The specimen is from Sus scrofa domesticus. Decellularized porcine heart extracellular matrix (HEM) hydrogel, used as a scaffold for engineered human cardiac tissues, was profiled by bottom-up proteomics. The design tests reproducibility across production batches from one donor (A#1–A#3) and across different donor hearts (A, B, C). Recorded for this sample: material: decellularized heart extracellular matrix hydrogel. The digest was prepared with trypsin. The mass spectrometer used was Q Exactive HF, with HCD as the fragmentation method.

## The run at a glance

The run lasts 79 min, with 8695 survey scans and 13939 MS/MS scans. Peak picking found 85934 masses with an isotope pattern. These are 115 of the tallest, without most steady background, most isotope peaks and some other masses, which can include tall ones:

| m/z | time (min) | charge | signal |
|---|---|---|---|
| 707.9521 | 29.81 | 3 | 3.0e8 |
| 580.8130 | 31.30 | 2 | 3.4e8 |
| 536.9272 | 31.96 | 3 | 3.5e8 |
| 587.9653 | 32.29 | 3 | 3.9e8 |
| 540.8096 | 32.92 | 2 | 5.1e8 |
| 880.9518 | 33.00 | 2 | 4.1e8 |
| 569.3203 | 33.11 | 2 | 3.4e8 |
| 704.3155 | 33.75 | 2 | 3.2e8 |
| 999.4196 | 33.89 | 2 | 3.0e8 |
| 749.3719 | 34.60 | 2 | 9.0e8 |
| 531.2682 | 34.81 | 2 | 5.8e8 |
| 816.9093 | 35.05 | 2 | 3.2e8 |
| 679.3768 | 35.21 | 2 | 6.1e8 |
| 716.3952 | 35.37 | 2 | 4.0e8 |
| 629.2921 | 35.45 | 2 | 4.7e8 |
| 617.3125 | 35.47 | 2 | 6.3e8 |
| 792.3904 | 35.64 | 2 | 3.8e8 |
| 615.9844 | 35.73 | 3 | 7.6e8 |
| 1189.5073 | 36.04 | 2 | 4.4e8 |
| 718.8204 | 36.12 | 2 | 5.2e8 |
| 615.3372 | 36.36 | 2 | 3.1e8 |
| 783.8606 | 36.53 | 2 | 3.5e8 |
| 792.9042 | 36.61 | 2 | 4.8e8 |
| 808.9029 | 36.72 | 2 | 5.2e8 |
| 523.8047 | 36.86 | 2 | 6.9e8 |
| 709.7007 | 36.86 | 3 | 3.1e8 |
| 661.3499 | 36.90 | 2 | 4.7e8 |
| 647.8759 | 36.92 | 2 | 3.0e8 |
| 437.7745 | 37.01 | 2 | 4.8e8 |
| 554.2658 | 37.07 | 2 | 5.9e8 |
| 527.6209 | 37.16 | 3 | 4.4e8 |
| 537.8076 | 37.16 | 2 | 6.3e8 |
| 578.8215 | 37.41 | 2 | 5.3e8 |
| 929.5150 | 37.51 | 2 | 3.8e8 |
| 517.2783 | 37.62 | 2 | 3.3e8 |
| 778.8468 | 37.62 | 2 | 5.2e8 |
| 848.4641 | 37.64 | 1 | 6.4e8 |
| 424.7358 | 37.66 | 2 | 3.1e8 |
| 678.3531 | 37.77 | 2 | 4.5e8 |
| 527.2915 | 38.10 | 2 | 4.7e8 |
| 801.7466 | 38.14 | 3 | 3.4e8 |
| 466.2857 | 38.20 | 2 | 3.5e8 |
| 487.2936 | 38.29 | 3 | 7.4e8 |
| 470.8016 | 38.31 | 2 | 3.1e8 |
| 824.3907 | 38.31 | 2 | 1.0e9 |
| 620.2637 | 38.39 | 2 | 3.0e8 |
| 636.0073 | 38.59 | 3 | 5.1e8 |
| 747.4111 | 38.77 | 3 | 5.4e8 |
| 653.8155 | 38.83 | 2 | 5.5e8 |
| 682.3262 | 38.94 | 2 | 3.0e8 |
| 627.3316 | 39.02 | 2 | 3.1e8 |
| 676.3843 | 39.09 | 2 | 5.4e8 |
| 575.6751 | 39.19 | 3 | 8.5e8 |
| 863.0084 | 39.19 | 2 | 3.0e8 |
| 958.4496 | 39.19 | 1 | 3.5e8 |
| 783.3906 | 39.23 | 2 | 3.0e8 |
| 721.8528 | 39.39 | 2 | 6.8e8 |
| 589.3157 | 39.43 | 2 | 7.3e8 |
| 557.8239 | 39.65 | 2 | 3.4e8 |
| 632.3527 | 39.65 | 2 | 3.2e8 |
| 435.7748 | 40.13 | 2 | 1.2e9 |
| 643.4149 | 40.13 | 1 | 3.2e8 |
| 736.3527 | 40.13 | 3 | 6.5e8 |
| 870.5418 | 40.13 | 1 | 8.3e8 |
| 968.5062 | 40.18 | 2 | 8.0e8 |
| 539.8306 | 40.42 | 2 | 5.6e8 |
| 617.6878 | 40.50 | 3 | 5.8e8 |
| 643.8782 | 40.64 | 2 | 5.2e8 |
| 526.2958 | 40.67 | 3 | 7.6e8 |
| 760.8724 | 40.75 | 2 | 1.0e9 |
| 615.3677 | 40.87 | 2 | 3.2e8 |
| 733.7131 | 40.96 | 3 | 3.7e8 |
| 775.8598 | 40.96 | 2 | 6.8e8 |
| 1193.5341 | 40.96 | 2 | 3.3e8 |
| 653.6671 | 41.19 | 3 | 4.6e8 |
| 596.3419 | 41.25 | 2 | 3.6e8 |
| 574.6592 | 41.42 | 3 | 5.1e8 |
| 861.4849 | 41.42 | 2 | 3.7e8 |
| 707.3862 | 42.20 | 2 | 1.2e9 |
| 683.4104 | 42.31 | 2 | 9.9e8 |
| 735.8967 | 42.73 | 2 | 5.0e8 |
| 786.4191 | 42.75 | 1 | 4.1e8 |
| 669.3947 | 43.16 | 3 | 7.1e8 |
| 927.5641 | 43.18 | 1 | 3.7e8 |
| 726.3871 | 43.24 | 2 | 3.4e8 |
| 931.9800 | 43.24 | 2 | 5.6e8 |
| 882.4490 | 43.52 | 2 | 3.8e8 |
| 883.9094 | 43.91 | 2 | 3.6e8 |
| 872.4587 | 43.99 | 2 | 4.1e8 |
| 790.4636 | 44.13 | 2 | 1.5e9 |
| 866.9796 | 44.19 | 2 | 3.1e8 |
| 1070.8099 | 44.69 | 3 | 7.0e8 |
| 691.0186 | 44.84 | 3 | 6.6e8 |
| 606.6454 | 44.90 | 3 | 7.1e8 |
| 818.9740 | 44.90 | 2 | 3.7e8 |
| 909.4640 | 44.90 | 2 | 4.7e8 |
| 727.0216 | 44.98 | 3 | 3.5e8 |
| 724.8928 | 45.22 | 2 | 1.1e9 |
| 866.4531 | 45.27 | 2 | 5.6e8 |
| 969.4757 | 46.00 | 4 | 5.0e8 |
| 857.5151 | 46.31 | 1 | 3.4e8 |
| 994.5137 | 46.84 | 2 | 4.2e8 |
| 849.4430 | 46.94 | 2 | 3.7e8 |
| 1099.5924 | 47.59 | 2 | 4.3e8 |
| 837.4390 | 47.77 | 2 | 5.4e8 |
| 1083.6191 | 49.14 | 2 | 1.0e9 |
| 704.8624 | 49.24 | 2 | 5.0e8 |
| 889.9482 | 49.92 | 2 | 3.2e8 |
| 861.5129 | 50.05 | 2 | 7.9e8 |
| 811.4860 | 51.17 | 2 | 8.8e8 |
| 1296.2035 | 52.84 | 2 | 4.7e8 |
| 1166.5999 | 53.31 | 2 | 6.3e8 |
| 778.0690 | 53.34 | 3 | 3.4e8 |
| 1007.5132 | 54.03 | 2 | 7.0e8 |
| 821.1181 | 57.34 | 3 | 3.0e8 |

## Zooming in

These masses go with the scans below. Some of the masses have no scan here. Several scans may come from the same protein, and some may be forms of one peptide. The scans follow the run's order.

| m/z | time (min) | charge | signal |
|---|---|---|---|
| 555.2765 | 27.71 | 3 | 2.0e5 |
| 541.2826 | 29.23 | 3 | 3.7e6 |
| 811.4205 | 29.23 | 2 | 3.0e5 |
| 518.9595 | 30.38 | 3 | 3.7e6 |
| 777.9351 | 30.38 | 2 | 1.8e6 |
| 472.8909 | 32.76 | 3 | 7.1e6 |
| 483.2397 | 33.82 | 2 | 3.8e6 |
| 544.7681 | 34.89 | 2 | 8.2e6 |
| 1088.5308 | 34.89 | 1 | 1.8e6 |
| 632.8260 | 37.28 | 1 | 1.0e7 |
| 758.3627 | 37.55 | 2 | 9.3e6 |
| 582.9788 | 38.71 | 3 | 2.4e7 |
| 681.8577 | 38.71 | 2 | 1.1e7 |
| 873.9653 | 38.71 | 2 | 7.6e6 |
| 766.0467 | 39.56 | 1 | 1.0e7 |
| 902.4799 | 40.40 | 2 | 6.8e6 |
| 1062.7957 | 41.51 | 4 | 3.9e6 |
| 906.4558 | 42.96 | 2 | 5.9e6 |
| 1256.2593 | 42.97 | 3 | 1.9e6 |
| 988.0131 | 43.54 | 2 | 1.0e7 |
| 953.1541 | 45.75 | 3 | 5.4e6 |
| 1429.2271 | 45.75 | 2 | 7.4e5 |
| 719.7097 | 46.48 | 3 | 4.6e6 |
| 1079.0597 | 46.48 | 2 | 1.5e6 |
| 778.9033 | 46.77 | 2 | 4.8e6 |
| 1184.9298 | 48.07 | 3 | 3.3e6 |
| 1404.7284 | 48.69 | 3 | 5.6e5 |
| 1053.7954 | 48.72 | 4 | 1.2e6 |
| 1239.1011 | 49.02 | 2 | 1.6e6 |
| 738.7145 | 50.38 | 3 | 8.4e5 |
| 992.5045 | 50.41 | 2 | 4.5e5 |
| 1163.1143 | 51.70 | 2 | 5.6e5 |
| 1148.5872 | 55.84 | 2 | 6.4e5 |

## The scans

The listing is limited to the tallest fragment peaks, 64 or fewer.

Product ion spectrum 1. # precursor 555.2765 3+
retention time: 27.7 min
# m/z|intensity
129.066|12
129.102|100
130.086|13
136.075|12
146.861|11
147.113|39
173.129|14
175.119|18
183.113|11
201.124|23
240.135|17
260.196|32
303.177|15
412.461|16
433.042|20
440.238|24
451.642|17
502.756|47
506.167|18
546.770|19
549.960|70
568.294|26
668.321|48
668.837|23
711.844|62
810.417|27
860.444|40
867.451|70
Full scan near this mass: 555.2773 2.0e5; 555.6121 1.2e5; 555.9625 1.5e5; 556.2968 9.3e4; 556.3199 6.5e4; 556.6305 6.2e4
Candidate: GALSTTEHGLEQHQR (99%)
From: a variant or close relative of Multimerin-2 (A0A4X1VHL5)
Identified fragments:
175.119 → y1
303.177 → y2
440.238 → y3
568.294 → y4
810.417 → y6
867.451 → y7
502.756 → y8++
668.321 → y11++
711.844 → y12++
129.066 → b2
173.129 → internal LS-CO
183.113 → internal LS-H2O
201.124 → internal LS

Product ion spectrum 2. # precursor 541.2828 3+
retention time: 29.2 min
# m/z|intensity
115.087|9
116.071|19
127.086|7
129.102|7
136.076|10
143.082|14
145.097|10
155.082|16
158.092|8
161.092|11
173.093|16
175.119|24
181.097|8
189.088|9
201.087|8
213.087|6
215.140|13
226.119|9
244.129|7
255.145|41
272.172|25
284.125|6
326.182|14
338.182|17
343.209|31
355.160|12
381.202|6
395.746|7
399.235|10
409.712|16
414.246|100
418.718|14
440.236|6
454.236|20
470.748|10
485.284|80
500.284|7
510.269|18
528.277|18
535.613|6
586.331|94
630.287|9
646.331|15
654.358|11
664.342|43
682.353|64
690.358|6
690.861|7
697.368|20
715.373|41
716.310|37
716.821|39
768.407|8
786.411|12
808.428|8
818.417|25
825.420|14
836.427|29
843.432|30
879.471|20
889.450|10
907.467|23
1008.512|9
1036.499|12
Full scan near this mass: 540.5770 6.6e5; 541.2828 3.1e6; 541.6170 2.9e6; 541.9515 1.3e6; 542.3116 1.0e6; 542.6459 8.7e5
Candidate: ELREPGPGAETAAAPR (99%)
From: 5'-nucleotidase, cytosolic IA (A0A4X1VW19)
Identified fragments:
175.119 → y1
272.172 → y2
343.209 → y3
414.246 → y4
485.284 → y5
586.331 → y6
715.373 → y7
786.411 → y8
843.432 → y9
470.748 → y10++
690.358 → y14++
399.235 → b3
528.277 → b4
682.353 → b6
836.427 → b8
418.718 → b8++
907.467 → b9
454.236 → b9++
1036.499 → b10
158.092 → y1-NH3
255.145 → y2-NH3
326.182 → y3-NH3
697.368 → y7-H2O
768.407 → y8-H2O
825.420 → y9-H2O
510.269 → b4-H2O
664.342 → b6-H2O
381.202 → b7-H2O++
818.417 → b8-H2O
409.712 → b8-H2O++
889.450 → b9-H2O
215.140 → a2
500.284 → a4
654.358 → a6
808.428 → a8
879.471 → a9
1008.512 → a10
115.087 → internal AA-CO
127.086 → internal PG-CO
143.082 → internal AA
145.097 → internal TA-CO
155.082 → internal PG
173.093 → internal TA
201.087 → internal AE
226.119 → internal PGA
244.129 → internal TAA
284.125 → internal EPG
355.160 → internal PGAE
690.861 → y14++ M+1

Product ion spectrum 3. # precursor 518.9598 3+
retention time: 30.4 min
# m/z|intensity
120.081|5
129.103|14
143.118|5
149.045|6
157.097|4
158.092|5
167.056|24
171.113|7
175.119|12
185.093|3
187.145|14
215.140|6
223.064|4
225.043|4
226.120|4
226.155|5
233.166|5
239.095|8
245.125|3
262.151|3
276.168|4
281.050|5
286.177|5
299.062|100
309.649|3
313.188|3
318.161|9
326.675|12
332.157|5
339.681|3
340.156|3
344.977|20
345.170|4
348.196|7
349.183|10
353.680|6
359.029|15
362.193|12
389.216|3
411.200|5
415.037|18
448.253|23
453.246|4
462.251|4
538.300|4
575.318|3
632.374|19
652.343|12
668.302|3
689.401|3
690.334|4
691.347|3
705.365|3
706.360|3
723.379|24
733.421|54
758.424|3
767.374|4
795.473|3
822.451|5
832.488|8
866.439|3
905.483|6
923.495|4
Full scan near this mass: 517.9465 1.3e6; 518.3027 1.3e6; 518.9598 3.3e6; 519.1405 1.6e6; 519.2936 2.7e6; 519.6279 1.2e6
Candidate: SPKPQNAVTIAVSSR (99%)
From: 5'-nucleotidase, cytosolic IA (A0A4X1VW19)
Identified fragments:
175.119 → y1
262.151 → y2
349.183 → y3
448.253 → y4
632.374 → y6
733.421 → y7
832.488 → y8
185.093 → b2
313.188 → b3
157.097 → b3++
538.300 → b5
652.343 → b6
326.675 → b6++
723.379 → b7
362.193 → b7++
822.451 → b8
923.495 → b9
462.251 → b9++
158.092 → y1-NH3
245.125 → y2-NH3
332.157 → y3-NH3
318.161 → b6-NH3++
705.365 → b7-H2O
353.680 → b7-NH3++
905.483 → b9-H2O
453.246 → b9-H2O++
143.118 → internal AV-CO
171.113 → internal AV
187.145 → internal TI-CO
215.140 → internal TI
226.120 → internal PQ
226.155 → internal PK
286.177 → internal TIA
411.200 → internal PQNA

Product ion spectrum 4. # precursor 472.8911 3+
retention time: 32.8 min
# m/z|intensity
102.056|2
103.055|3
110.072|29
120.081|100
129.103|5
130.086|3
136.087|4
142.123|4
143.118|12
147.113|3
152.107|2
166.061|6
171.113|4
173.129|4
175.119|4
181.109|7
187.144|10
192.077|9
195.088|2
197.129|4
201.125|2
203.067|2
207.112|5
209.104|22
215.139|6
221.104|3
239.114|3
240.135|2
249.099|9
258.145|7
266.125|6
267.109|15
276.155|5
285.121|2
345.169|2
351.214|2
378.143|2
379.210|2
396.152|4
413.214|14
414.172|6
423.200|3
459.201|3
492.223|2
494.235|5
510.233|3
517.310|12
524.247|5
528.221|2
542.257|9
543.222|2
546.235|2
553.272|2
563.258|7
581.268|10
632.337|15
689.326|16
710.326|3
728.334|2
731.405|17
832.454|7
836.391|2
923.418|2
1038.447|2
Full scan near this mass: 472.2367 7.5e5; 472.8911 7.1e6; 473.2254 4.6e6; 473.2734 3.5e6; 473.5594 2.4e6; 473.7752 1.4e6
Candidate: AHGLDSFFEHEK (99%)
From: 5'-nucleotidase, cytosolic IA (A0A4X1VW19)
Identified fragments:
147.113 → y1
276.155 → y2
413.214 → y3
207.112 → y3++
542.257 → y4
689.326 → y5
345.169 → y5++
836.391 → y6
923.418 → y7
1038.447 → y8
209.104 → b2
266.125 → b3
379.210 → b4
494.235 → b5
581.268 → b6
728.334 → b7
129.103 → y1-H2O
130.086 → y1-NH3
258.145 → y2-H2O
524.247 → y4-H2O
563.258 → b6-H2O
710.326 → b7-H2O
181.109 → a2
351.214 → a4
553.272 → a6
143.118 → internal GL-CO
171.113 → internal GL
195.088 → internal HG
203.067 → internal DS
239.114 → internal EH-CO
249.099 → internal EH-H2O
267.109 → internal EH
378.143 → internal EHE-H2O
396.152 → internal EHE
423.200 → internal HGLD
543.222 → internal FEHE
102.056 → immonium E
110.072 → immonium H
120.081 → immonium F

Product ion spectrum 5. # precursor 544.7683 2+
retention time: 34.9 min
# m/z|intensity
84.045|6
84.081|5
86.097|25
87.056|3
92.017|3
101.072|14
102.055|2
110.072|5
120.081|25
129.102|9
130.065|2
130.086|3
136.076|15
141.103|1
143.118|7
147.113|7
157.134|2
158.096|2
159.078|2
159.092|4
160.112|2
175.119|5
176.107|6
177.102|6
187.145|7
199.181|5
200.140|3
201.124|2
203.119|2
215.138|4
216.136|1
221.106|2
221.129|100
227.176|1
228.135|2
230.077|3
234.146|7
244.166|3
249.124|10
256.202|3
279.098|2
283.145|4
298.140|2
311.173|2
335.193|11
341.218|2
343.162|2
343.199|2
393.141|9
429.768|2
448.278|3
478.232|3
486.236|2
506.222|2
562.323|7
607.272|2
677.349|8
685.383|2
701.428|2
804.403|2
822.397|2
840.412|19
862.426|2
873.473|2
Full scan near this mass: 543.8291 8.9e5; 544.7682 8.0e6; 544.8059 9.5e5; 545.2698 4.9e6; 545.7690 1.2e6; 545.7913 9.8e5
Candidate: TFYDNLTSK (99%)
From: 5'-nucleotidase, cytosolic IA (A0A4X1VW19)
Identified fragments:
147.113 → y1
234.146 → y2
335.193 → y3
448.278 → y4
562.323 → y5
677.349 → y6
840.412 → y7
249.124 → b2
129.102 → y1-H2O
130.086 → y1-NH3
216.136 → y2-H2O
822.397 → y7-H2O
221.129 → a2
187.145 → internal LT-CO
200.140 → internal NL-CO
215.138 → internal LT
228.135 → internal NL
230.077 → internal DN
279.098 → internal YD
343.162 → internal DNL
393.141 → internal YDN
506.222 → internal YDNL
84.081 → immonium K-NH3
86.097 → immonium L/I
87.056 → immonium N
120.081 → immonium F
136.076 → immonium Y

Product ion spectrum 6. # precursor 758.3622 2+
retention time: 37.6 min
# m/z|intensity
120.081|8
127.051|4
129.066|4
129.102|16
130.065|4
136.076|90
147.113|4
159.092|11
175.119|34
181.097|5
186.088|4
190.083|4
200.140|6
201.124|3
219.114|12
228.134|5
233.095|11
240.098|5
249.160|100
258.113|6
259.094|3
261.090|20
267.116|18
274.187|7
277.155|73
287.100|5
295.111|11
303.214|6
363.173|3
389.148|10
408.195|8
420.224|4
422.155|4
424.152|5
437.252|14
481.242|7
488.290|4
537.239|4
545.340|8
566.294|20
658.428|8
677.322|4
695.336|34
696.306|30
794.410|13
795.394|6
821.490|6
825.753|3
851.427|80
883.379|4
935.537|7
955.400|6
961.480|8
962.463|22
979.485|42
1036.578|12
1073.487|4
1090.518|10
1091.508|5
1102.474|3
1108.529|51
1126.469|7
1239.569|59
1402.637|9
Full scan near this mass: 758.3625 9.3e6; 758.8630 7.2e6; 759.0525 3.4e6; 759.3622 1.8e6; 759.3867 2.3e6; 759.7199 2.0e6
Candidate: IYMEQGVEEYVR (99%)
From: 5'-nucleotidase, cytosolic IA (A0A4X1VW19)
Identified fragments:
175.119 → y1
274.187 → y2
437.252 → y3
566.294 → y4
695.336 → y5
794.410 → y6
851.427 → y7
979.485 → y8
1108.529 → y9
1239.569 → y10
1402.637 → y11
277.155 → b2
408.195 → b3
537.239 → b4
420.224 → y3-NH3
677.322 → y5-H2O
961.480 → y8-H2O
962.463 → y8-NH3
481.242 → y8-H2O++
1090.518 → y9-H2O
1091.508 → y9-NH3
249.160 → a2
186.088 → internal QG
233.095 → internal ME-CO
259.094 → internal EE
261.090 → internal ME
267.116 → internal YM-CO
295.111 → internal YM
389.148 → internal MEQ
422.155 → internal EEY
424.152 → internal YME
136.076 → immonium Y

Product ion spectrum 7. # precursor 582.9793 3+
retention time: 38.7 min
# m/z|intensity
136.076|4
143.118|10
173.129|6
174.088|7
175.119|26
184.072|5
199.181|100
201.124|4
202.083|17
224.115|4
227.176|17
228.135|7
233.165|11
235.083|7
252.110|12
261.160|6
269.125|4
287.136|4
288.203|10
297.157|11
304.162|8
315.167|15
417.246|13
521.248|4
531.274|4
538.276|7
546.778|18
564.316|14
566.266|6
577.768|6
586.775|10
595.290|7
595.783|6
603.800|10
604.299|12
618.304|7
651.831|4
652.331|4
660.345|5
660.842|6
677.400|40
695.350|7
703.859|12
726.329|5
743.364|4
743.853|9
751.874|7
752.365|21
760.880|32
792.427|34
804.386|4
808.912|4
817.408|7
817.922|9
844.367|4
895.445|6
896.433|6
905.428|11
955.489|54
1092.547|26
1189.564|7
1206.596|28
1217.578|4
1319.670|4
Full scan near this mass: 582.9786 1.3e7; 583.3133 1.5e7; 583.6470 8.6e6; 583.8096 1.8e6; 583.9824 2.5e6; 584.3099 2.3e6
Candidate: LINSINHYDLFIER (99%)
From: 5'-nucleotidase, cytosolic IA (A0A4X1VW19)
Identified fragments:
175.119 → y1
304.162 → y2
417.246 → y3
564.316 → y4
677.400 → y5
1092.547 → y8
546.778 → y8++
1206.596 → y9
603.800 → y9++
1319.670 → y10
660.345 → y10++
703.859 → y11++
760.880 → y12++
227.176 → b2
287.136 → y2-NH3
1189.564 → y9-NH3
595.290 → y9-NH3++
651.831 → y10-NH3++
695.350 → y11-NH3++
751.874 → y12-H2O++
752.365 → y12-NH3++
808.912 → y13-NH3++
199.181 → a2
173.129 → internal SI-CO
174.088 → internal NS-CO
184.072 → internal NS-H2O
201.124 → internal SI
202.083 → internal NS
224.115 → internal NH-CO
228.135 → internal IN
233.165 → internal LF-CO
252.110 → internal NH
261.160 → internal LF
297.157 → internal INS-H2O
315.167 → internal INS
136.076 → immonium Y
604.299 → y9++ M+1
652.331 → y10-NH3++ M+1
660.842 → y10++ M+1

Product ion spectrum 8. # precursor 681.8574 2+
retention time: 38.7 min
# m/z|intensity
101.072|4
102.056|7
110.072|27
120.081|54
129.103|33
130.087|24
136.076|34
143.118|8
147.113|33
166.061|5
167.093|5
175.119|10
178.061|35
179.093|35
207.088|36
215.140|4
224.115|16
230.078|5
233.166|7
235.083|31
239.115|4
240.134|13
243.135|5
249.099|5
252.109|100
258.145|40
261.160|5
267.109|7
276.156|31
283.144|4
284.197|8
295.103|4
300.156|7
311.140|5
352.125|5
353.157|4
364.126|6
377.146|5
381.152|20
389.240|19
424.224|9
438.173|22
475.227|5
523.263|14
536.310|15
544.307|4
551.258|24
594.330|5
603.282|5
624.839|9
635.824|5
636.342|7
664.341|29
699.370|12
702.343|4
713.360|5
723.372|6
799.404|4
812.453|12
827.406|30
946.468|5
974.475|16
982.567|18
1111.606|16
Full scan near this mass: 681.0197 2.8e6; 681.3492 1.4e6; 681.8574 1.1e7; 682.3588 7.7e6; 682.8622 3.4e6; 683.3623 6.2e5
Candidate: (cam)-GHEGILYFIEK (85%); alternatively another sequence or form (15%)
From: Myomesin-1 (MYOM1, A0A480KXA1)
Identified fragments:
147.113 → y1
276.156 → y2
389.240 → y3
536.310 → y4
699.370 → y5
812.453 → y6
982.567 → y8
1111.606 → y9
624.839 → y10++
252.109 → b2
381.152 → b3
438.173 → b4
551.258 → b5
664.341 → b6
827.406 → b7
974.475 → b8
129.103 → y1-H2O
130.087 → y1-NH3
258.145 → y2-H2O
224.115 → a2
353.157 → a3
523.263 → a5
215.140 → internal IE-CO
233.166 → internal FI-CO
239.115 → internal HE-CO
243.135 → internal IE
249.099 → internal HE-H2O
261.160 → internal FI
267.109 → internal HE
283.144 → internal YF-CO
284.197 → internal GIL
300.156 → internal EGI
311.140 → internal YF
424.224 → internal LYF
102.056 → immonium E
110.072 → immonium H
120.081 → immonium F
136.076 → immonium Y

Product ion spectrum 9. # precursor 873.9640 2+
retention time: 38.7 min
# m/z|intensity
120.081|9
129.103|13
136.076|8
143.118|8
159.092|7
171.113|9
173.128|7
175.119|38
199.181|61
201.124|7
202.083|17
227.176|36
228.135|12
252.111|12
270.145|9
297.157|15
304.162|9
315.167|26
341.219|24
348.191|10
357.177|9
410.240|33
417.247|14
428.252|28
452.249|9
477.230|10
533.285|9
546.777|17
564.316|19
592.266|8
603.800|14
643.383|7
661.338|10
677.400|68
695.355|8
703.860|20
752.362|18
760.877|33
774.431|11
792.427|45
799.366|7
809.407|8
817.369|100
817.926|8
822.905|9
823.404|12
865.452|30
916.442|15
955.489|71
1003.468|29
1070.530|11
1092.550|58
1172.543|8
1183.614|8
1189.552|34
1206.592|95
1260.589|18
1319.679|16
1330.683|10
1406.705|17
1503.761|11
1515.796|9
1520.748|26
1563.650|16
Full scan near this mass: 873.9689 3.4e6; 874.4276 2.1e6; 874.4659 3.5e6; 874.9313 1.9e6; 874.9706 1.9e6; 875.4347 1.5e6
The same neutral mass as scan 7, at another charge and at about the same time. Shared peaks include scan 7's y5, y8, y8++, y9, y9++, y10, y11++ and y12++.
Candidate: LINSINHYDLFIER (99%)
From: 5'-nucleotidase, cytosolic IA (A0A4X1VW19)
Identified fragments:
175.119 → y1
304.162 → y2
417.247 → y3
564.316 → y4
677.400 → y5
1092.550 → y8
546.777 → y8++
1206.592 → y9
603.800 → y9++
1319.679 → y10
1406.705 → y11
703.860 → y11++
1520.748 → y12
760.877 → y12++
227.176 → b2
341.219 → b3
428.252 → b4
1070.530 → b9
1183.614 → b10
1330.683 → b11
752.362 → y12-NH3++
410.240 → b4-H2O
774.431 → b7-H2O
199.181 → a2
865.452 → parent-NH3++
173.128 → internal SI-CO
201.124 → internal SI
202.083 → internal NS
228.135 → internal IN
252.111 → internal NH
297.157 → internal INS-H2O
315.167 → internal INS
120.081 → immonium F
136.076 → immonium Y
Probably mixed in: TSVSLAWSVPQDEGGSK (2+), giving y4 348.191, y5 477.230, y8 817.369, y9 916.442, y10 1003.468, y11 1189.552, y12 1260.589

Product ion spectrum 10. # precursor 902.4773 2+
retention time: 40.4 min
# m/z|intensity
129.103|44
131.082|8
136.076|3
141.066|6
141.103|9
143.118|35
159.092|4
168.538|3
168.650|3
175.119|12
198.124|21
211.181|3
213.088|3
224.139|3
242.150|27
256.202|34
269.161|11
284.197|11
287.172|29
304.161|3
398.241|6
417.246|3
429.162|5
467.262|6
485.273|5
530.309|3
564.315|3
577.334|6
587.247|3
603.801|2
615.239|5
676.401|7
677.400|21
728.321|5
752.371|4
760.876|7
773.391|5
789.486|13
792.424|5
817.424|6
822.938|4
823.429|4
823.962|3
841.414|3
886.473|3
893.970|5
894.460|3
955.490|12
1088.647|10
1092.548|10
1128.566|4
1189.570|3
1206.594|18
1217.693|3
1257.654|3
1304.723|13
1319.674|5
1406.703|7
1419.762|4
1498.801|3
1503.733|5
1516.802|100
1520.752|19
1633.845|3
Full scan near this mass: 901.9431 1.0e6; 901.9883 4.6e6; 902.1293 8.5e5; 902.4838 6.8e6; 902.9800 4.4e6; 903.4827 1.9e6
Compared with scan 7, the neutral mass is about 57.02 Da heavier. The peaks in common include that scan's y3, y4, y5, y8, y9, y9++, y10 and y12++. Shifted by that mass: that scan's b2 to 284.197.
Candidate: (cam)-LINSINHYDLFIER (90%)
From: 5'-nucleotidase, cytosolic IA (A0A4X1VW19)
Identified fragments:
175.119 → y1
304.161 → y2
417.246 → y3
564.315 → y4
677.400 → y5
792.424 → y6
955.490 → y7
1092.548 → y8
1206.594 → y9
603.801 → y9++
1319.674 → y10
1406.703 → y11
1520.752 → y12
760.876 → y12++
1633.845 → y13
817.424 → y13++
284.197 → b2
398.241 → b3
485.273 → b4
1189.570 → y9-NH3
1503.733 → y12-NH3
752.371 → y12-NH3++
467.262 → b4-H2O
143.118 → a1
256.202 → a2
136.076 → immonium Y

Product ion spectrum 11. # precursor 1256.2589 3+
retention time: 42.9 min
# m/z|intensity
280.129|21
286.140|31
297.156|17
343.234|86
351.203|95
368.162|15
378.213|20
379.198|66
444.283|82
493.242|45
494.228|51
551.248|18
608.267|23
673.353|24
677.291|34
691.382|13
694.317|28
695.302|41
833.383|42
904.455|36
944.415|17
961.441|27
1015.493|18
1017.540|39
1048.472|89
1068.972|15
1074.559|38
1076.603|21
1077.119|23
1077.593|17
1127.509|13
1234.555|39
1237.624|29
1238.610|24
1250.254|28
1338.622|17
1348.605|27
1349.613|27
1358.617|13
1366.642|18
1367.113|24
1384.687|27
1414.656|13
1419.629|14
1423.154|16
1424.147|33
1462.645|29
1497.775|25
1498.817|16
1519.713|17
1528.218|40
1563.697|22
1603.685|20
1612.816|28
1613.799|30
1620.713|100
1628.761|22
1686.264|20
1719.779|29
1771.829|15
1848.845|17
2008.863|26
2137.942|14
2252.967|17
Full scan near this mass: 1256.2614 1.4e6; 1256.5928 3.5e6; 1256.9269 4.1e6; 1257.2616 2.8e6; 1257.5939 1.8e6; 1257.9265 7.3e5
Candidate: QPAVDGGSPILGYFIDKC(cam)EVGTNNWSQC(cam)NDTPVK (99%)
From: Myomesin-1 (MYOM1, A0A480KXA1)
Identified fragments:
343.234 → y3
444.283 → y4
673.353 → y6
833.383 → y7
961.441 → y8
1048.472 → y9
1234.555 → y10
1348.605 → y11
1462.645 → y12
1563.697 → y13
1620.713 → y14
1719.779 → y15
2008.863 → y17
1068.972 → y18++
1423.154 → y24++
1528.218 → y26++
1628.761 → y29++
1686.264 → y30++
297.156 → b3
944.415 → y8-NH3
1603.685 → y14-NH3
1519.713 → y26-NH3++
280.129 → b3-NH3
378.213 → b4-H2O
379.198 → b4-NH3
493.242 → b5-H2O
494.228 → b5-NH3
551.248 → b6-NH3
608.267 → b7-NH3
694.317 → b8-H2O
695.302 → b8-NH3
904.455 → b10-H2O
1017.540 → b11-H2O
1074.559 → b12-H2O
1237.624 → b13-H2O
1238.610 → b13-NH3
1384.687 → b14-H2O
1497.775 → b15-H2O
1612.816 → b16-H2O
1613.799 → b16-NH3
1015.493 → b19-H2O++
1250.254 → parent-H2O+++
286.140 → internal AVD
368.162 → internal GYF
691.382 → internal PILGYF
1349.613 → y11 M+1

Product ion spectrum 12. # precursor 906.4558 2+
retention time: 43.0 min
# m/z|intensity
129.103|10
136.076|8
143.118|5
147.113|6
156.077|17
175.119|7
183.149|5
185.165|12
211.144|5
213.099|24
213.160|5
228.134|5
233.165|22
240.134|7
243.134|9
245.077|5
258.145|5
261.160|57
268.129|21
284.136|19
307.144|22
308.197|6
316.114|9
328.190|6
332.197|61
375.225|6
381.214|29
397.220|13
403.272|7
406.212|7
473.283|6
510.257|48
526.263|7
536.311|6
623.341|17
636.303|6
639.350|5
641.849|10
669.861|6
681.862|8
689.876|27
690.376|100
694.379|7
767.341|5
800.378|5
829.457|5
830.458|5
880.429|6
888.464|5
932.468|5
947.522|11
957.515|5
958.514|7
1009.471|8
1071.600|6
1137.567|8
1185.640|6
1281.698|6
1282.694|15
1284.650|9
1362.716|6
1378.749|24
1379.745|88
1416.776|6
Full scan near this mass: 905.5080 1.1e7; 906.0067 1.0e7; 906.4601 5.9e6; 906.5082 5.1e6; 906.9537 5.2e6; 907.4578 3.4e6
Candidate: LVDEAFKELMTEVC(cam)K (99%)
From: Myomesin-1 (MYOM1, A0A480KXA1)
Identified fragments:
147.113 → y1
307.144 → y2
406.212 → y3
636.303 → y5
767.341 → y6
880.429 → y7
1009.471 → y8
1137.567 → y9
800.378 → y13++
213.160 → b2
328.190 → b3
932.468 → b8
129.103 → y1-H2O
510.257 → b5-H2O
185.165 → a2
Probably mixed in: LFAVPPNLQLNEQGLR (2+), giving y1 175.119, b2 261.160, b3 332.197, y4 473.283, y7 829.457, y8 957.515, y11 1281.698, y12 1378.749

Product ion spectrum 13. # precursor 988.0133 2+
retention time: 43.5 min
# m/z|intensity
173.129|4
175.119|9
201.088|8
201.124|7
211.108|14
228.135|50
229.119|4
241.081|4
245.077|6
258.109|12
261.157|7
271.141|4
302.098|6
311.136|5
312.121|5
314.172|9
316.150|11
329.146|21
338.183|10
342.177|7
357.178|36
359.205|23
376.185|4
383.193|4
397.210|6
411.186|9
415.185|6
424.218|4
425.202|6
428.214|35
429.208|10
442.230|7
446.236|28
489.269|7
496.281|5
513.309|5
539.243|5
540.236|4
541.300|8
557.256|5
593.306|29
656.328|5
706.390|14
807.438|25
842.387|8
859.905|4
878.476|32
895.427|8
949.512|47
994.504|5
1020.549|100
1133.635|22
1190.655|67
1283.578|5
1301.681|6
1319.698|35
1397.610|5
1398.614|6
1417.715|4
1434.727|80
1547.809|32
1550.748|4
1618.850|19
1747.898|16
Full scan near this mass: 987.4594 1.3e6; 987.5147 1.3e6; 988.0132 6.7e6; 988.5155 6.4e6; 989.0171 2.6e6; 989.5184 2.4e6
Candidate: VQEAIDEGIAAATIFSPSR (99%)
From: 5'-nucleotidase, cytosolic IA (A0A4X1VW19)
Identified fragments:
175.119 → y1
359.205 → y3
446.236 → y4
593.306 → y5
706.390 → y6
807.438 → y7
878.476 → y8
949.512 → y9
1020.549 → y10
1133.635 → y11
1190.655 → y12
1319.698 → y13
1434.727 → y14
1547.809 → y15
1618.850 → y16
1747.898 → y17
228.135 → b2
357.178 → b3
428.214 → b4
541.300 → b5
656.328 → b6
842.387 → b8
342.177 → y3-NH3
429.208 → y4-NH3
1301.681 → y13-H2O
211.108 → b2-NH3
411.186 → b4-NH3
201.088 → internal EA
201.124 → internal ID-CO
229.119 → internal ID
245.077 → internal DE
258.109 → internal QE
302.098 → internal DEG
311.136 → internal QEA-H2O
314.172 → internal EAI
329.146 → internal QEA
415.185 → internal IDEG
442.230 → internal QEAI

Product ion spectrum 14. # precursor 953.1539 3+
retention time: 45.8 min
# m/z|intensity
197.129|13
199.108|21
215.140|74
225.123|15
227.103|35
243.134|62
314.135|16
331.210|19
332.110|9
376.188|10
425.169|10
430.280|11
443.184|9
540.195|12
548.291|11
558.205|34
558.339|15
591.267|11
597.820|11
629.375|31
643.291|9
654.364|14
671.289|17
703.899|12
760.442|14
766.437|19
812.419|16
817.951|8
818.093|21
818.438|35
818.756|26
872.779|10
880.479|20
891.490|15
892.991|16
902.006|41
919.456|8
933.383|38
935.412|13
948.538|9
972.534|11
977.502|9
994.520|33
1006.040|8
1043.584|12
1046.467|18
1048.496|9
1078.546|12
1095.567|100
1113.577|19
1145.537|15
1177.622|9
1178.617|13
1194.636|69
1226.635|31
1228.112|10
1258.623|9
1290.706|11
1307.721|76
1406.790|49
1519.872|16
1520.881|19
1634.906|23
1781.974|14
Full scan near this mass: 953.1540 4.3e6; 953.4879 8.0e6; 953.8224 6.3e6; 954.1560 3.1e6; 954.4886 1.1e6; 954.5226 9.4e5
Candidate: ELYPESEDLFDIVLVTNNHAQVGVR (99%)
From: 5'-nucleotidase, cytosolic IA (A0A4X1VW19)
Identified fragments:
331.210 → y3
430.280 → y4
558.339 → y5
629.375 → y6
766.437 → y7
880.479 → y8
994.520 → y9
1095.567 → y10
548.291 → y10++
1194.636 → y11
597.820 → y11++
1307.721 → y12
654.364 → y12++
1406.790 → y13
703.899 → y13++
1519.872 → y14
760.442 → y14++
1634.906 → y15
817.951 → y15++
1781.974 → y16
891.490 → y16++
1113.577 → y20++
1226.635 → y22++
818.093 → y22+++
243.134 → b2
977.502 → y9-NH3
1078.546 → y10-NH3
1177.622 → y11-NH3
1290.706 → y12-NH3
225.123 → b2-H2O
215.140 → a2
199.108 → internal PE-CO
227.103 → internal PE
314.135 → internal PES
332.110 → internal SED
376.188 → internal DLF
558.205 → internal PESED
671.289 → internal PESEDL
1520.881 → y14 M+1

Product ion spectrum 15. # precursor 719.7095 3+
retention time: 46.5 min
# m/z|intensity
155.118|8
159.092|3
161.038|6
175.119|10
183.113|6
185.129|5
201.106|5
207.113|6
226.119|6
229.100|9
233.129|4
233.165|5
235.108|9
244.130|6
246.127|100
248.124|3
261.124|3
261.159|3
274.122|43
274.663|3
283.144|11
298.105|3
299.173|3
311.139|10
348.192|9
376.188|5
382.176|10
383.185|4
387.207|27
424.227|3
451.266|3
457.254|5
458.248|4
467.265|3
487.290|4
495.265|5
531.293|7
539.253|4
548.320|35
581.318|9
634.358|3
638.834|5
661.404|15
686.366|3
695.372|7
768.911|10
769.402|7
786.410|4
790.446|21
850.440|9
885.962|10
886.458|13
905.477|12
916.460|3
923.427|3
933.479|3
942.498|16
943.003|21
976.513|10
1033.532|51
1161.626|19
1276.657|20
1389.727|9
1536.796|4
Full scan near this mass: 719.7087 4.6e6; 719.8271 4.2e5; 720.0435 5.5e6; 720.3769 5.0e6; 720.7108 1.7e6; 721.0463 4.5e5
Candidate: C(cam)LLAYFLDKGADELPYLR (99%)
From: 6-phosphofructo-2-kinase/fructose-2,6-bisphosphatase 2 (PFKFB2, A0A8D2BN36)
Identified fragments:
175.119 → y1
451.266 → y3
548.320 → y4
274.663 → y4++
661.404 → y5
790.446 → y6
905.477 → y7
976.513 → y8
1033.532 → y9
1161.626 → y10
581.318 → y10++
1276.657 → y11
638.834 → y11++
1389.727 → y12
695.372 → y12++
1536.796 → y13
768.911 → y13++
850.440 → y14++
885.962 → y15++
942.498 → y16++
274.122 → b2
387.207 → b3
458.248 → b4
531.293 → y4-NH3
686.366 → y12-H2O++
246.127 → a2
185.129 → internal LA
207.113 → internal AY-CO
233.129 → internal PY-CO
233.165 → internal FL-CO
235.108 → internal AY
244.130 → internal DK
261.124 → internal PY
261.159 → internal FL
283.144 → internal YF-CO
311.139 → internal YF
348.192 → internal LAY
376.188 → internal FLD
382.176 → internal AYF
424.227 → internal YFL
487.290 → internal LPYL
539.253 → internal YFLD
886.458 → y15++ M+1
943.003 → y16++ M+1

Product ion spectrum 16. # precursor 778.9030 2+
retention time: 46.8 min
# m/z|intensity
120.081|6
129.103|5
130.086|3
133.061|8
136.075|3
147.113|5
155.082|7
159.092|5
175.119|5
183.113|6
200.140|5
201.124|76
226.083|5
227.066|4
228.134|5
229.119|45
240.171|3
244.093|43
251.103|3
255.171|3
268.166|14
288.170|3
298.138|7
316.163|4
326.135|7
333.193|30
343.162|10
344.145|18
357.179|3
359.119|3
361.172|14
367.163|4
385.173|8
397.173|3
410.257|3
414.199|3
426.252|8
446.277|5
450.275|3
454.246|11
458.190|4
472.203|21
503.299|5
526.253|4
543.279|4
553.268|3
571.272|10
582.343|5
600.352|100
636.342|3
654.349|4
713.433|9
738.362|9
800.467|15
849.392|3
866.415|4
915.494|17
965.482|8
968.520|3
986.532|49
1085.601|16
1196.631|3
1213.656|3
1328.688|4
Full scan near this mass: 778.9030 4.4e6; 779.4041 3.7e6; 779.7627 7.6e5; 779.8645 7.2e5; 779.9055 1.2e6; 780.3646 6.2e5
Candidate: DIDQVADSLPGLWK (99%)
From: Multimerin-2 (A0A4X1VHL5)
Identified fragments:
147.113 → y1
333.193 → y2
446.277 → y3
503.299 → y4
600.352 → y5
713.433 → y6
800.467 → y7
915.494 → y8
986.532 → y9
1085.601 → y10
1213.656 → y11
1328.688 → y12
229.119 → b2
344.145 → b3
472.203 → b4
571.272 → b5
129.103 → y1-H2O
130.086 → y1-NH3
316.163 → y2-NH3
968.520 → y9-H2O
1196.631 → y11-NH3
326.135 → b3-H2O
553.268 → b5-H2O
201.124 → a2
543.279 → a5
155.082 → internal PG
200.140 → internal QV-CO
228.134 → internal QV
244.093 → internal DQ
268.166 → internal LPG
343.162 → internal DQV
357.179 → internal IDQ
414.199 → internal DQVA
454.246 → internal PGLW
159.092 → immonium W

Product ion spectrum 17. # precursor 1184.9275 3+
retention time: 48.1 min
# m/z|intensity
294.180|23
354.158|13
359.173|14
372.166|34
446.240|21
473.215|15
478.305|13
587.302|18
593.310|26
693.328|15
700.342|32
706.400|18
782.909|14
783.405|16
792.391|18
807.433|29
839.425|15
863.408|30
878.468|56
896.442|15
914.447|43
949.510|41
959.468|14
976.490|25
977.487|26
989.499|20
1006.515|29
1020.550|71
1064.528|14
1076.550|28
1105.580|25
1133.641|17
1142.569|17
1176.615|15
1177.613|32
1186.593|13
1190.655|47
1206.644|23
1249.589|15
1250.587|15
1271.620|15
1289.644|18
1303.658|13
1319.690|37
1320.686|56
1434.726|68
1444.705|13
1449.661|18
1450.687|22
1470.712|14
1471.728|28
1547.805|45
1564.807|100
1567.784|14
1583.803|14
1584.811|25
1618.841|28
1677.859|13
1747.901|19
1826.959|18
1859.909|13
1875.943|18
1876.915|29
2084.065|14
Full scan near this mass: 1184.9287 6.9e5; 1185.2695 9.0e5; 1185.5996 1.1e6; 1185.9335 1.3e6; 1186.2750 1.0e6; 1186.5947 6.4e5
Candidate: AYHTNLYLSADAEKVQEAIDEGIAAATIFSPSR selected as M+1 (65%); alternatively another sequence or form (35%)
From: 5'-nucleotidase, cytosolic IA (A0A4X1VW19), if the peptide is right
Identified fragments:
446.240 → y4
593.310 → y5
706.400 → y6
807.433 → y7
878.468 → y8
949.510 → y9
1020.550 → y10
1133.641 → y11
1190.655 → y12
1319.690 → y13
1434.726 → y14
1547.805 → y15
1618.841 → y16
1747.901 → y17
1875.943 → y18
372.166 → b3
473.215 → b4
700.342 → b6
863.408 → b7
976.490 → b8
1249.589 → b11
1449.661 → b13
354.158 → b3-H2O
959.468 → b8-NH3
1471.728 → b28-NH3++
977.487 → b8 M+1
1250.587 → b11 M+1
1320.686 → y13 M+1

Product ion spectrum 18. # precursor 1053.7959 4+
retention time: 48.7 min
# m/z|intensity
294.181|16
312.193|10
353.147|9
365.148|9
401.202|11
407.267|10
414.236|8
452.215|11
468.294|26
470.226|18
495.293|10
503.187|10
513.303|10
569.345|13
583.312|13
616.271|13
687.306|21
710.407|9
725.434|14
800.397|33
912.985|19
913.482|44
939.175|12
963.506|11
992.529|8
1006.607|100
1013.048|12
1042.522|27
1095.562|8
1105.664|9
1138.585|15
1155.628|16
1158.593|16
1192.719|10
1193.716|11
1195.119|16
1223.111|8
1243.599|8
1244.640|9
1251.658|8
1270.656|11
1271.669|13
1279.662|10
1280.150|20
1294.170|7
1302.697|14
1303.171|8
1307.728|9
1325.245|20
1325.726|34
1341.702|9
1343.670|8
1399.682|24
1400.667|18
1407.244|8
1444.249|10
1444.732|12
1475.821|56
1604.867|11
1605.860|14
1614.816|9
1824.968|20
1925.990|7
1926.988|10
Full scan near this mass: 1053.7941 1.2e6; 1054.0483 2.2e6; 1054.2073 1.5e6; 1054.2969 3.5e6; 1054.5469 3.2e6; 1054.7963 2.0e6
Candidate: YSHDIALLELDEPLTLNSYVTPIC(cam)IADKEYTNIFLK (90%)
From: Coagulation factor IX (F9, P16293)
Identified fragments:
407.267 → y3
1155.628 → y9
1341.702 → y11
1614.816 → y13
1824.968 → y15
912.985 → y15++
1925.990 → y16
963.506 → y16++
1013.048 → y17++
1195.119 → y20++
1251.658 → y21++
1407.244 → y24++
503.187 → b4
616.271 → b5
687.306 → b6
800.397 → b7
913.482 → b8
1042.522 → b9
1270.656 → b11
1399.682 → b12
294.181 → internal PLT-H2O
312.193 → internal PLT
365.148 → internal NSY
1271.669 → b11 M+1
1926.988 → y16 M+1

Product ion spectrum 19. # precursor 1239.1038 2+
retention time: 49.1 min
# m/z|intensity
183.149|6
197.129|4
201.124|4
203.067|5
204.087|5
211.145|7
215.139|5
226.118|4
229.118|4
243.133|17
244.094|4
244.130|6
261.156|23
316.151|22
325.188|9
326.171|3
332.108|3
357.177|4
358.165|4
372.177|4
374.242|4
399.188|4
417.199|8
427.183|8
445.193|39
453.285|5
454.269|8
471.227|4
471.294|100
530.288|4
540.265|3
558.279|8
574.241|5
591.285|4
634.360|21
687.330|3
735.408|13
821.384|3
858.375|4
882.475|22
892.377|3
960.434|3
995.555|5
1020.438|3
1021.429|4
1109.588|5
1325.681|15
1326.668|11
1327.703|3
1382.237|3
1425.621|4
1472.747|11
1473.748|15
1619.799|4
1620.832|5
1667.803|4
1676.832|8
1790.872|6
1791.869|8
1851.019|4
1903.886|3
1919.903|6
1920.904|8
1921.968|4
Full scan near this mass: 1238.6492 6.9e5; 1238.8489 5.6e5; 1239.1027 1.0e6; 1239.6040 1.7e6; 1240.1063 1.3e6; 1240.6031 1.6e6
Candidate: SDIEIENGFFSENIFTYPLNK (99%)
From: Complement factor H isoform a (A0A480TLF3)
Identified fragments:
261.156 → y2
374.242 → y3
471.294 → y4
634.360 → y5
735.408 → y6
882.475 → y7
995.555 → y8
1109.588 → y9
1325.681 → y11
1472.747 → y12
1619.799 → y13
1676.832 → y14
1790.872 → y15
1919.903 → y16
203.067 → b2
316.151 → b3
445.193 → b4
558.279 → b5
687.330 → b6
858.375 → b8
244.130 → y2-NH3
453.285 → y4-H2O
454.269 → y4-NH3
427.183 → b4-H2O
540.265 → b5-H2O
417.199 → a4
183.149 → internal PL-CO
201.124 → internal DI-CO
211.145 → internal PL
215.139 → internal IE-CO
229.118 → internal DI
243.133 → internal IE
244.094 → internal EN
325.188 → internal PLN
357.177 → internal IEN
372.177 → internal EIE
1473.748 → y12 M+1
1791.869 → y15 M+1
1920.904 → y16 M+1

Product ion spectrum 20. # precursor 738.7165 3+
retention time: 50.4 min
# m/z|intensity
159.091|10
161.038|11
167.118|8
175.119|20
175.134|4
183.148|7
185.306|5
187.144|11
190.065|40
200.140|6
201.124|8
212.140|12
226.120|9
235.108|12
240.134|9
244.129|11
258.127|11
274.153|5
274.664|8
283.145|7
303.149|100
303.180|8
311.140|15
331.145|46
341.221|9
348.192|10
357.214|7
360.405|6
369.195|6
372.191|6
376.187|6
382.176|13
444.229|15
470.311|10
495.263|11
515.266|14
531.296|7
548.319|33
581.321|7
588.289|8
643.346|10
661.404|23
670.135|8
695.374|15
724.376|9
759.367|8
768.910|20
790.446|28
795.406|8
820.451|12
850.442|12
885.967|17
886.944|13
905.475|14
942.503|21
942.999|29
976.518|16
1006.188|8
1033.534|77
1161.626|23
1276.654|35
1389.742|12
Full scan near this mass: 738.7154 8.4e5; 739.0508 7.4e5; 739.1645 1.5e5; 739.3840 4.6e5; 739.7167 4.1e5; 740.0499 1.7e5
Compared with scan 15, the neutral mass is about 57.02 Da heavier. Shared peaks include that scan's y10++, y11, y12, y12++, y13++, y14++, y15++ and y16++. Shifted by that mass: scan 15's b2 to 331.145, b3 to 444.229, b4 to 515.266.
Candidate: (cam)-C(cam)LLAYFLDKGADELPYLR (70%); alternatively another sequence or form (30%)
From: 6-phosphofructo-2-kinase/fructose-2,6-bisphosphatase 2 (PFKFB2, A0A8D2BN36), if the peptide is right
Identified fragments:
175.119 → y1
548.319 → y4
274.664 → y4++
661.404 → y5
790.446 → y6
905.475 → y7
976.518 → y8
1033.534 → y9
1161.626 → y10
581.321 → y10++
1276.654 → y11
1389.742 → y12
695.374 → y12++
768.910 → y13++
850.442 → y14++
885.967 → y15++
942.503 → y16++
331.145 → b2
444.229 → b3
515.266 → b4
531.296 → y4-NH3
190.065 → a1
303.149 → a2
235.108 → internal AY
244.129 → internal DK
283.145 → internal YF-CO
311.140 → internal YF
348.192 → internal LAY
357.214 → internal LDK
372.191 → internal DKGA
376.187 → internal FLD
382.176 → internal AYF
495.263 → internal LAYF
942.999 → y16++ M+1

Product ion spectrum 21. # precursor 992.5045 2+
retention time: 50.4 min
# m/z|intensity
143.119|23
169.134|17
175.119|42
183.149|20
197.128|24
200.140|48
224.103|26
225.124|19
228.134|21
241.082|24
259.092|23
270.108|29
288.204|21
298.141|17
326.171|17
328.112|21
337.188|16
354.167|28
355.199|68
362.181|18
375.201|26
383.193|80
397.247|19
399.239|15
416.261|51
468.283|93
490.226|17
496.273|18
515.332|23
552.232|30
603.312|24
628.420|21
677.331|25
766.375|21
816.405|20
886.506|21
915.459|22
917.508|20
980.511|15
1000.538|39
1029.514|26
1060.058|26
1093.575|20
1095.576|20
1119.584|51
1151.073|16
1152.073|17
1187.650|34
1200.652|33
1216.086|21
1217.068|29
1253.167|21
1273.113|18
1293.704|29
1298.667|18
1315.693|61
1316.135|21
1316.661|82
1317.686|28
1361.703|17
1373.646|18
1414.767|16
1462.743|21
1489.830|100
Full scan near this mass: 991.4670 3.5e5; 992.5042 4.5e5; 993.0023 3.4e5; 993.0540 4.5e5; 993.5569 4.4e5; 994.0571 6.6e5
Candidate: (pyro)-QLEESVDSLNEELVQLR (99%)
From: Kinesin-like protein (KIF5B, F1RWC5)
Identified fragments:
175.119 → y1
288.204 → y2
416.261 → y3
515.332 → y4
628.420 → y5
886.506 → y7
1000.538 → y8
1200.652 → y10
1315.693 → y11
1414.767 → y12
225.124 → b2
354.167 → b3
399.239 → y3-NH3
1298.667 → y11-NH3
552.232 → b5-H2O
197.128 → a2
326.171 → a3

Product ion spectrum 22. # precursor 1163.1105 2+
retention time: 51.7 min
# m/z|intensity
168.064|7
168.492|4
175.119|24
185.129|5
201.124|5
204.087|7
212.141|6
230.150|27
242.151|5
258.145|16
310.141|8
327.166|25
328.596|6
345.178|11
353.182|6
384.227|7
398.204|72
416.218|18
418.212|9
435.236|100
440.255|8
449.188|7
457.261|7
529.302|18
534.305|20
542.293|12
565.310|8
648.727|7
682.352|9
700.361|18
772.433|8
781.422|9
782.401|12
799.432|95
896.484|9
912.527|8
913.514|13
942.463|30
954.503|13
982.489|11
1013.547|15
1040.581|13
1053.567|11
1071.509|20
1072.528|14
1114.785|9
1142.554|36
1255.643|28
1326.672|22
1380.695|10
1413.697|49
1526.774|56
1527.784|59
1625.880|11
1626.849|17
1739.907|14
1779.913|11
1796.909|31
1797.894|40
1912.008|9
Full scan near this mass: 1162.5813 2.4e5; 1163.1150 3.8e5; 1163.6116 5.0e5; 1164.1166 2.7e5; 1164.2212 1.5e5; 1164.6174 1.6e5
Candidate: (cam)-SLSALGNVISALAEGSTYVPYR (55%); alternatively another sequence or form (45%)
From: Kinesin-like protein (KIF5B, F1RWC5), if the peptide is right
Identified fragments:
175.119 → y1
435.236 → y3
534.305 → y4
942.463 → y8
1071.509 → y9
1142.554 → y10
1255.643 → y11
1326.672 → y12
1413.697 → y13
1526.774 → y14
1625.880 → y15
1739.907 → y16
1796.909 → y17
258.145 → b2
345.178 → b3
416.218 → b4
529.302 → b5
700.361 → b7
799.432 → b8
912.527 → b9
1527.784 → b16
418.212 → y3-NH3
1779.913 → y17-NH3
327.166 → b3-H2O
398.204 → b4-H2O
682.352 → b7-H2O
781.422 → b8-H2O
782.401 → b8-NH3
1053.567 → b11-NH3
230.150 → a2
185.129 → internal AL
201.124 → internal LS
242.151 → internal ALG
384.227 → internal LGNV

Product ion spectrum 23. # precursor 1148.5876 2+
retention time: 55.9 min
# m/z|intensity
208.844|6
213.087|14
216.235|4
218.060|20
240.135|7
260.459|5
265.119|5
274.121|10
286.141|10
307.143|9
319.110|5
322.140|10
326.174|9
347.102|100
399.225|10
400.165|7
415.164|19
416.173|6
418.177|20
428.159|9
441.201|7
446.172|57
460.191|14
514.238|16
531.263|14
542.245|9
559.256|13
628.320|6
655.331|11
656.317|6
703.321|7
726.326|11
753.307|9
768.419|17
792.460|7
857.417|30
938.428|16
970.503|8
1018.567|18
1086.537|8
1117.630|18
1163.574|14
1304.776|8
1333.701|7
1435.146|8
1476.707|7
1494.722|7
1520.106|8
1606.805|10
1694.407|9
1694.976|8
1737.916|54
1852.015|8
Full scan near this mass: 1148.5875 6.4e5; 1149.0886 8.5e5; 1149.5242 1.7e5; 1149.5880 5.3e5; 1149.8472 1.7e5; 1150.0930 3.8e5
Candidate: C(cam)GEVLPDIDTLLIHVTDC(cam)II (90%)
From: Optineurin (OPTN, Q7YS99)
Identified fragments:
857.417 → y7
970.503 → y8
1737.916 → y15
218.060 → b2
347.102 → b3
446.172 → b4
559.256 → b5
428.159 → b4-H2O
319.110 → a3
418.177 → a4
531.263 → a5
213.087 → internal PD
274.121 → internal C(cam)I
286.141 → internal GEV
326.174 → internal LPD
399.225 → internal GEVL
441.201 → internal PDID
542.245 → internal PDIDT
655.331 → internal PDIDTL

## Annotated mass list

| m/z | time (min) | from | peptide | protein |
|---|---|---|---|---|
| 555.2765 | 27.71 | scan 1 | GALSTTEHGLEQHQR | a variant or close relative of Multimerin-2 (A0A4X1VHL5) |
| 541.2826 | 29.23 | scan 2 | ELREPGPGAETAAAPR | 5'-nucleotidase, cytosolic IA (A0A4X1VW19) |
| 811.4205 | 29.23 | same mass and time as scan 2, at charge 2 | ELREPGPGAETAAAPR | 5'-nucleotidase, cytosolic IA (A0A4X1VW19) |
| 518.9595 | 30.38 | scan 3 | SPKPQNAVTIAVSSR | 5'-nucleotidase, cytosolic IA (A0A4X1VW19) |
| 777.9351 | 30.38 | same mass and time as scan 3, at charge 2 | SPKPQNAVTIAVSSR | 5'-nucleotidase, cytosolic IA (A0A4X1VW19) |
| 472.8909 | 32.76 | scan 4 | AHGLDSFFEHEK | 5'-nucleotidase, cytosolic IA (A0A4X1VW19) |
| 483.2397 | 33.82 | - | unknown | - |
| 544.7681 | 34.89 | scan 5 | TFYDNLTSK | 5'-nucleotidase, cytosolic IA (A0A4X1VW19) |
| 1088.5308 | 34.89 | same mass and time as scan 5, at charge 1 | TFYDNLTSK | 5'-nucleotidase, cytosolic IA (A0A4X1VW19) |
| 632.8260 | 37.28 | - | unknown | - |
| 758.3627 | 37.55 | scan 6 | IYMEQGVEEYVR | 5'-nucleotidase, cytosolic IA (A0A4X1VW19) |
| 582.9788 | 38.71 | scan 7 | LINSINHYDLFIER | 5'-nucleotidase, cytosolic IA (A0A4X1VW19) |
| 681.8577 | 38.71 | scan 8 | (cam)-GHEGILYFIEK | MYOM1 |
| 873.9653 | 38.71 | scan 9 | LINSINHYDLFIER | 5'-nucleotidase, cytosolic IA (A0A4X1VW19) |
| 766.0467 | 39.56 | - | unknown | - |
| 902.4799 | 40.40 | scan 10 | (cam)-LINSINHYDLFIER | 5'-nucleotidase, cytosolic IA (A0A4X1VW19) |
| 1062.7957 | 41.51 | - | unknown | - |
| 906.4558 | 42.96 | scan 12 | LVDEAFKELMTEVC(cam)K | MYOM1 |
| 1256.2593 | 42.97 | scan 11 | QPAVDGGSPILGYFIDKC(cam)EVGTNNWSQC(cam)NDTPVK | MYOM1 |
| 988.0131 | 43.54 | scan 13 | VQEAIDEGIAAATIFSPSR | 5'-nucleotidase, cytosolic IA (A0A4X1VW19) |
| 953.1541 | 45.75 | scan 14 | ELYPESEDLFDIVLVTNNHAQVGVR | 5'-nucleotidase, cytosolic IA (A0A4X1VW19) |
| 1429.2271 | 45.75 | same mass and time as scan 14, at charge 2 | ELYPESEDLFDIVLVTNNHAQVGVR | 5'-nucleotidase, cytosolic IA (A0A4X1VW19) |
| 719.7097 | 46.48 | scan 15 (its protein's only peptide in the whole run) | C(cam)LLAYFLDKGADELPYLR | PFKFB2 (rests on one peptide) |
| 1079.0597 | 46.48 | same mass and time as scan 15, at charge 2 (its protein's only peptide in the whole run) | C(cam)LLAYFLDKGADELPYLR | PFKFB2 (rests on one peptide) |
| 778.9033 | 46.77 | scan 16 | DIDQVADSLPGLWK | Multimerin-2 (A0A4X1VHL5) |
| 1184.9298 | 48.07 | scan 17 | AYHTNLYLSADAEKVQEAIDEGIAAATIFSPSR selected as M+1 (uncertain) | 5'-nucleotidase, cytosolic IA (A0A4X1VW19), if the peptide is right |
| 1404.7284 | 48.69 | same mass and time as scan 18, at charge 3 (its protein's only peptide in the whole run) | YSHDIALLELDEPLTLNSYVTPIC(cam)IADKEYTNIFLK | F9 (rests on one peptide) |
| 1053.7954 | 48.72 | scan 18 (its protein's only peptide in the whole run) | YSHDIALLELDEPLTLNSYVTPIC(cam)IADKEYTNIFLK | F9 (rests on one peptide) |
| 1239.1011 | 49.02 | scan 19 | SDIEIENGFFSENIFTYPLNK | Complement factor H isoform a (A0A480TLF3) |
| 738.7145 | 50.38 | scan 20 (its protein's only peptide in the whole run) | (cam)-C(cam)LLAYFLDKGADELPYLR (uncertain) | PFKFB2, if the peptide is right (rests on one peptide) |
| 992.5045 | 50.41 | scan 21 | (pyro)-QLEESVDSLNEELVQLR | KIF5B |
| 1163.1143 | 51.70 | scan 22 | (cam)-SLSALGNVISALAEGSTYVPYR (uncertain) | KIF5B, if the peptide is right |
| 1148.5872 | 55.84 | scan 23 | C(cam)GEVLPDIDTLLIHVTDC(cam)II | OPTN |

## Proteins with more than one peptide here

- Scans 1 and 16: 2 peptides of Multimerin-2 (A0A4X1VHL5) or of its close relatives.
- Scans 2, 3, 4, 5, 6, 7, 9, 10, 13 and 14: 8 peptides of 5'-nucleotidase, cytosolic IA (A0A4X1VW19). These scans cover residues 186-201, 207-215, 220-234, 245-256, 287-325, 354-372 and 402-413 of its 543 residues. Scan 17 may belong here too.
- Scans 8, 11 and 12: 3 peptides of Myomesin-1 (MYOM1, A0A480KXA1). These scans cover residues 500-533, 633-643 and 1411-1425 of its 1656 residues.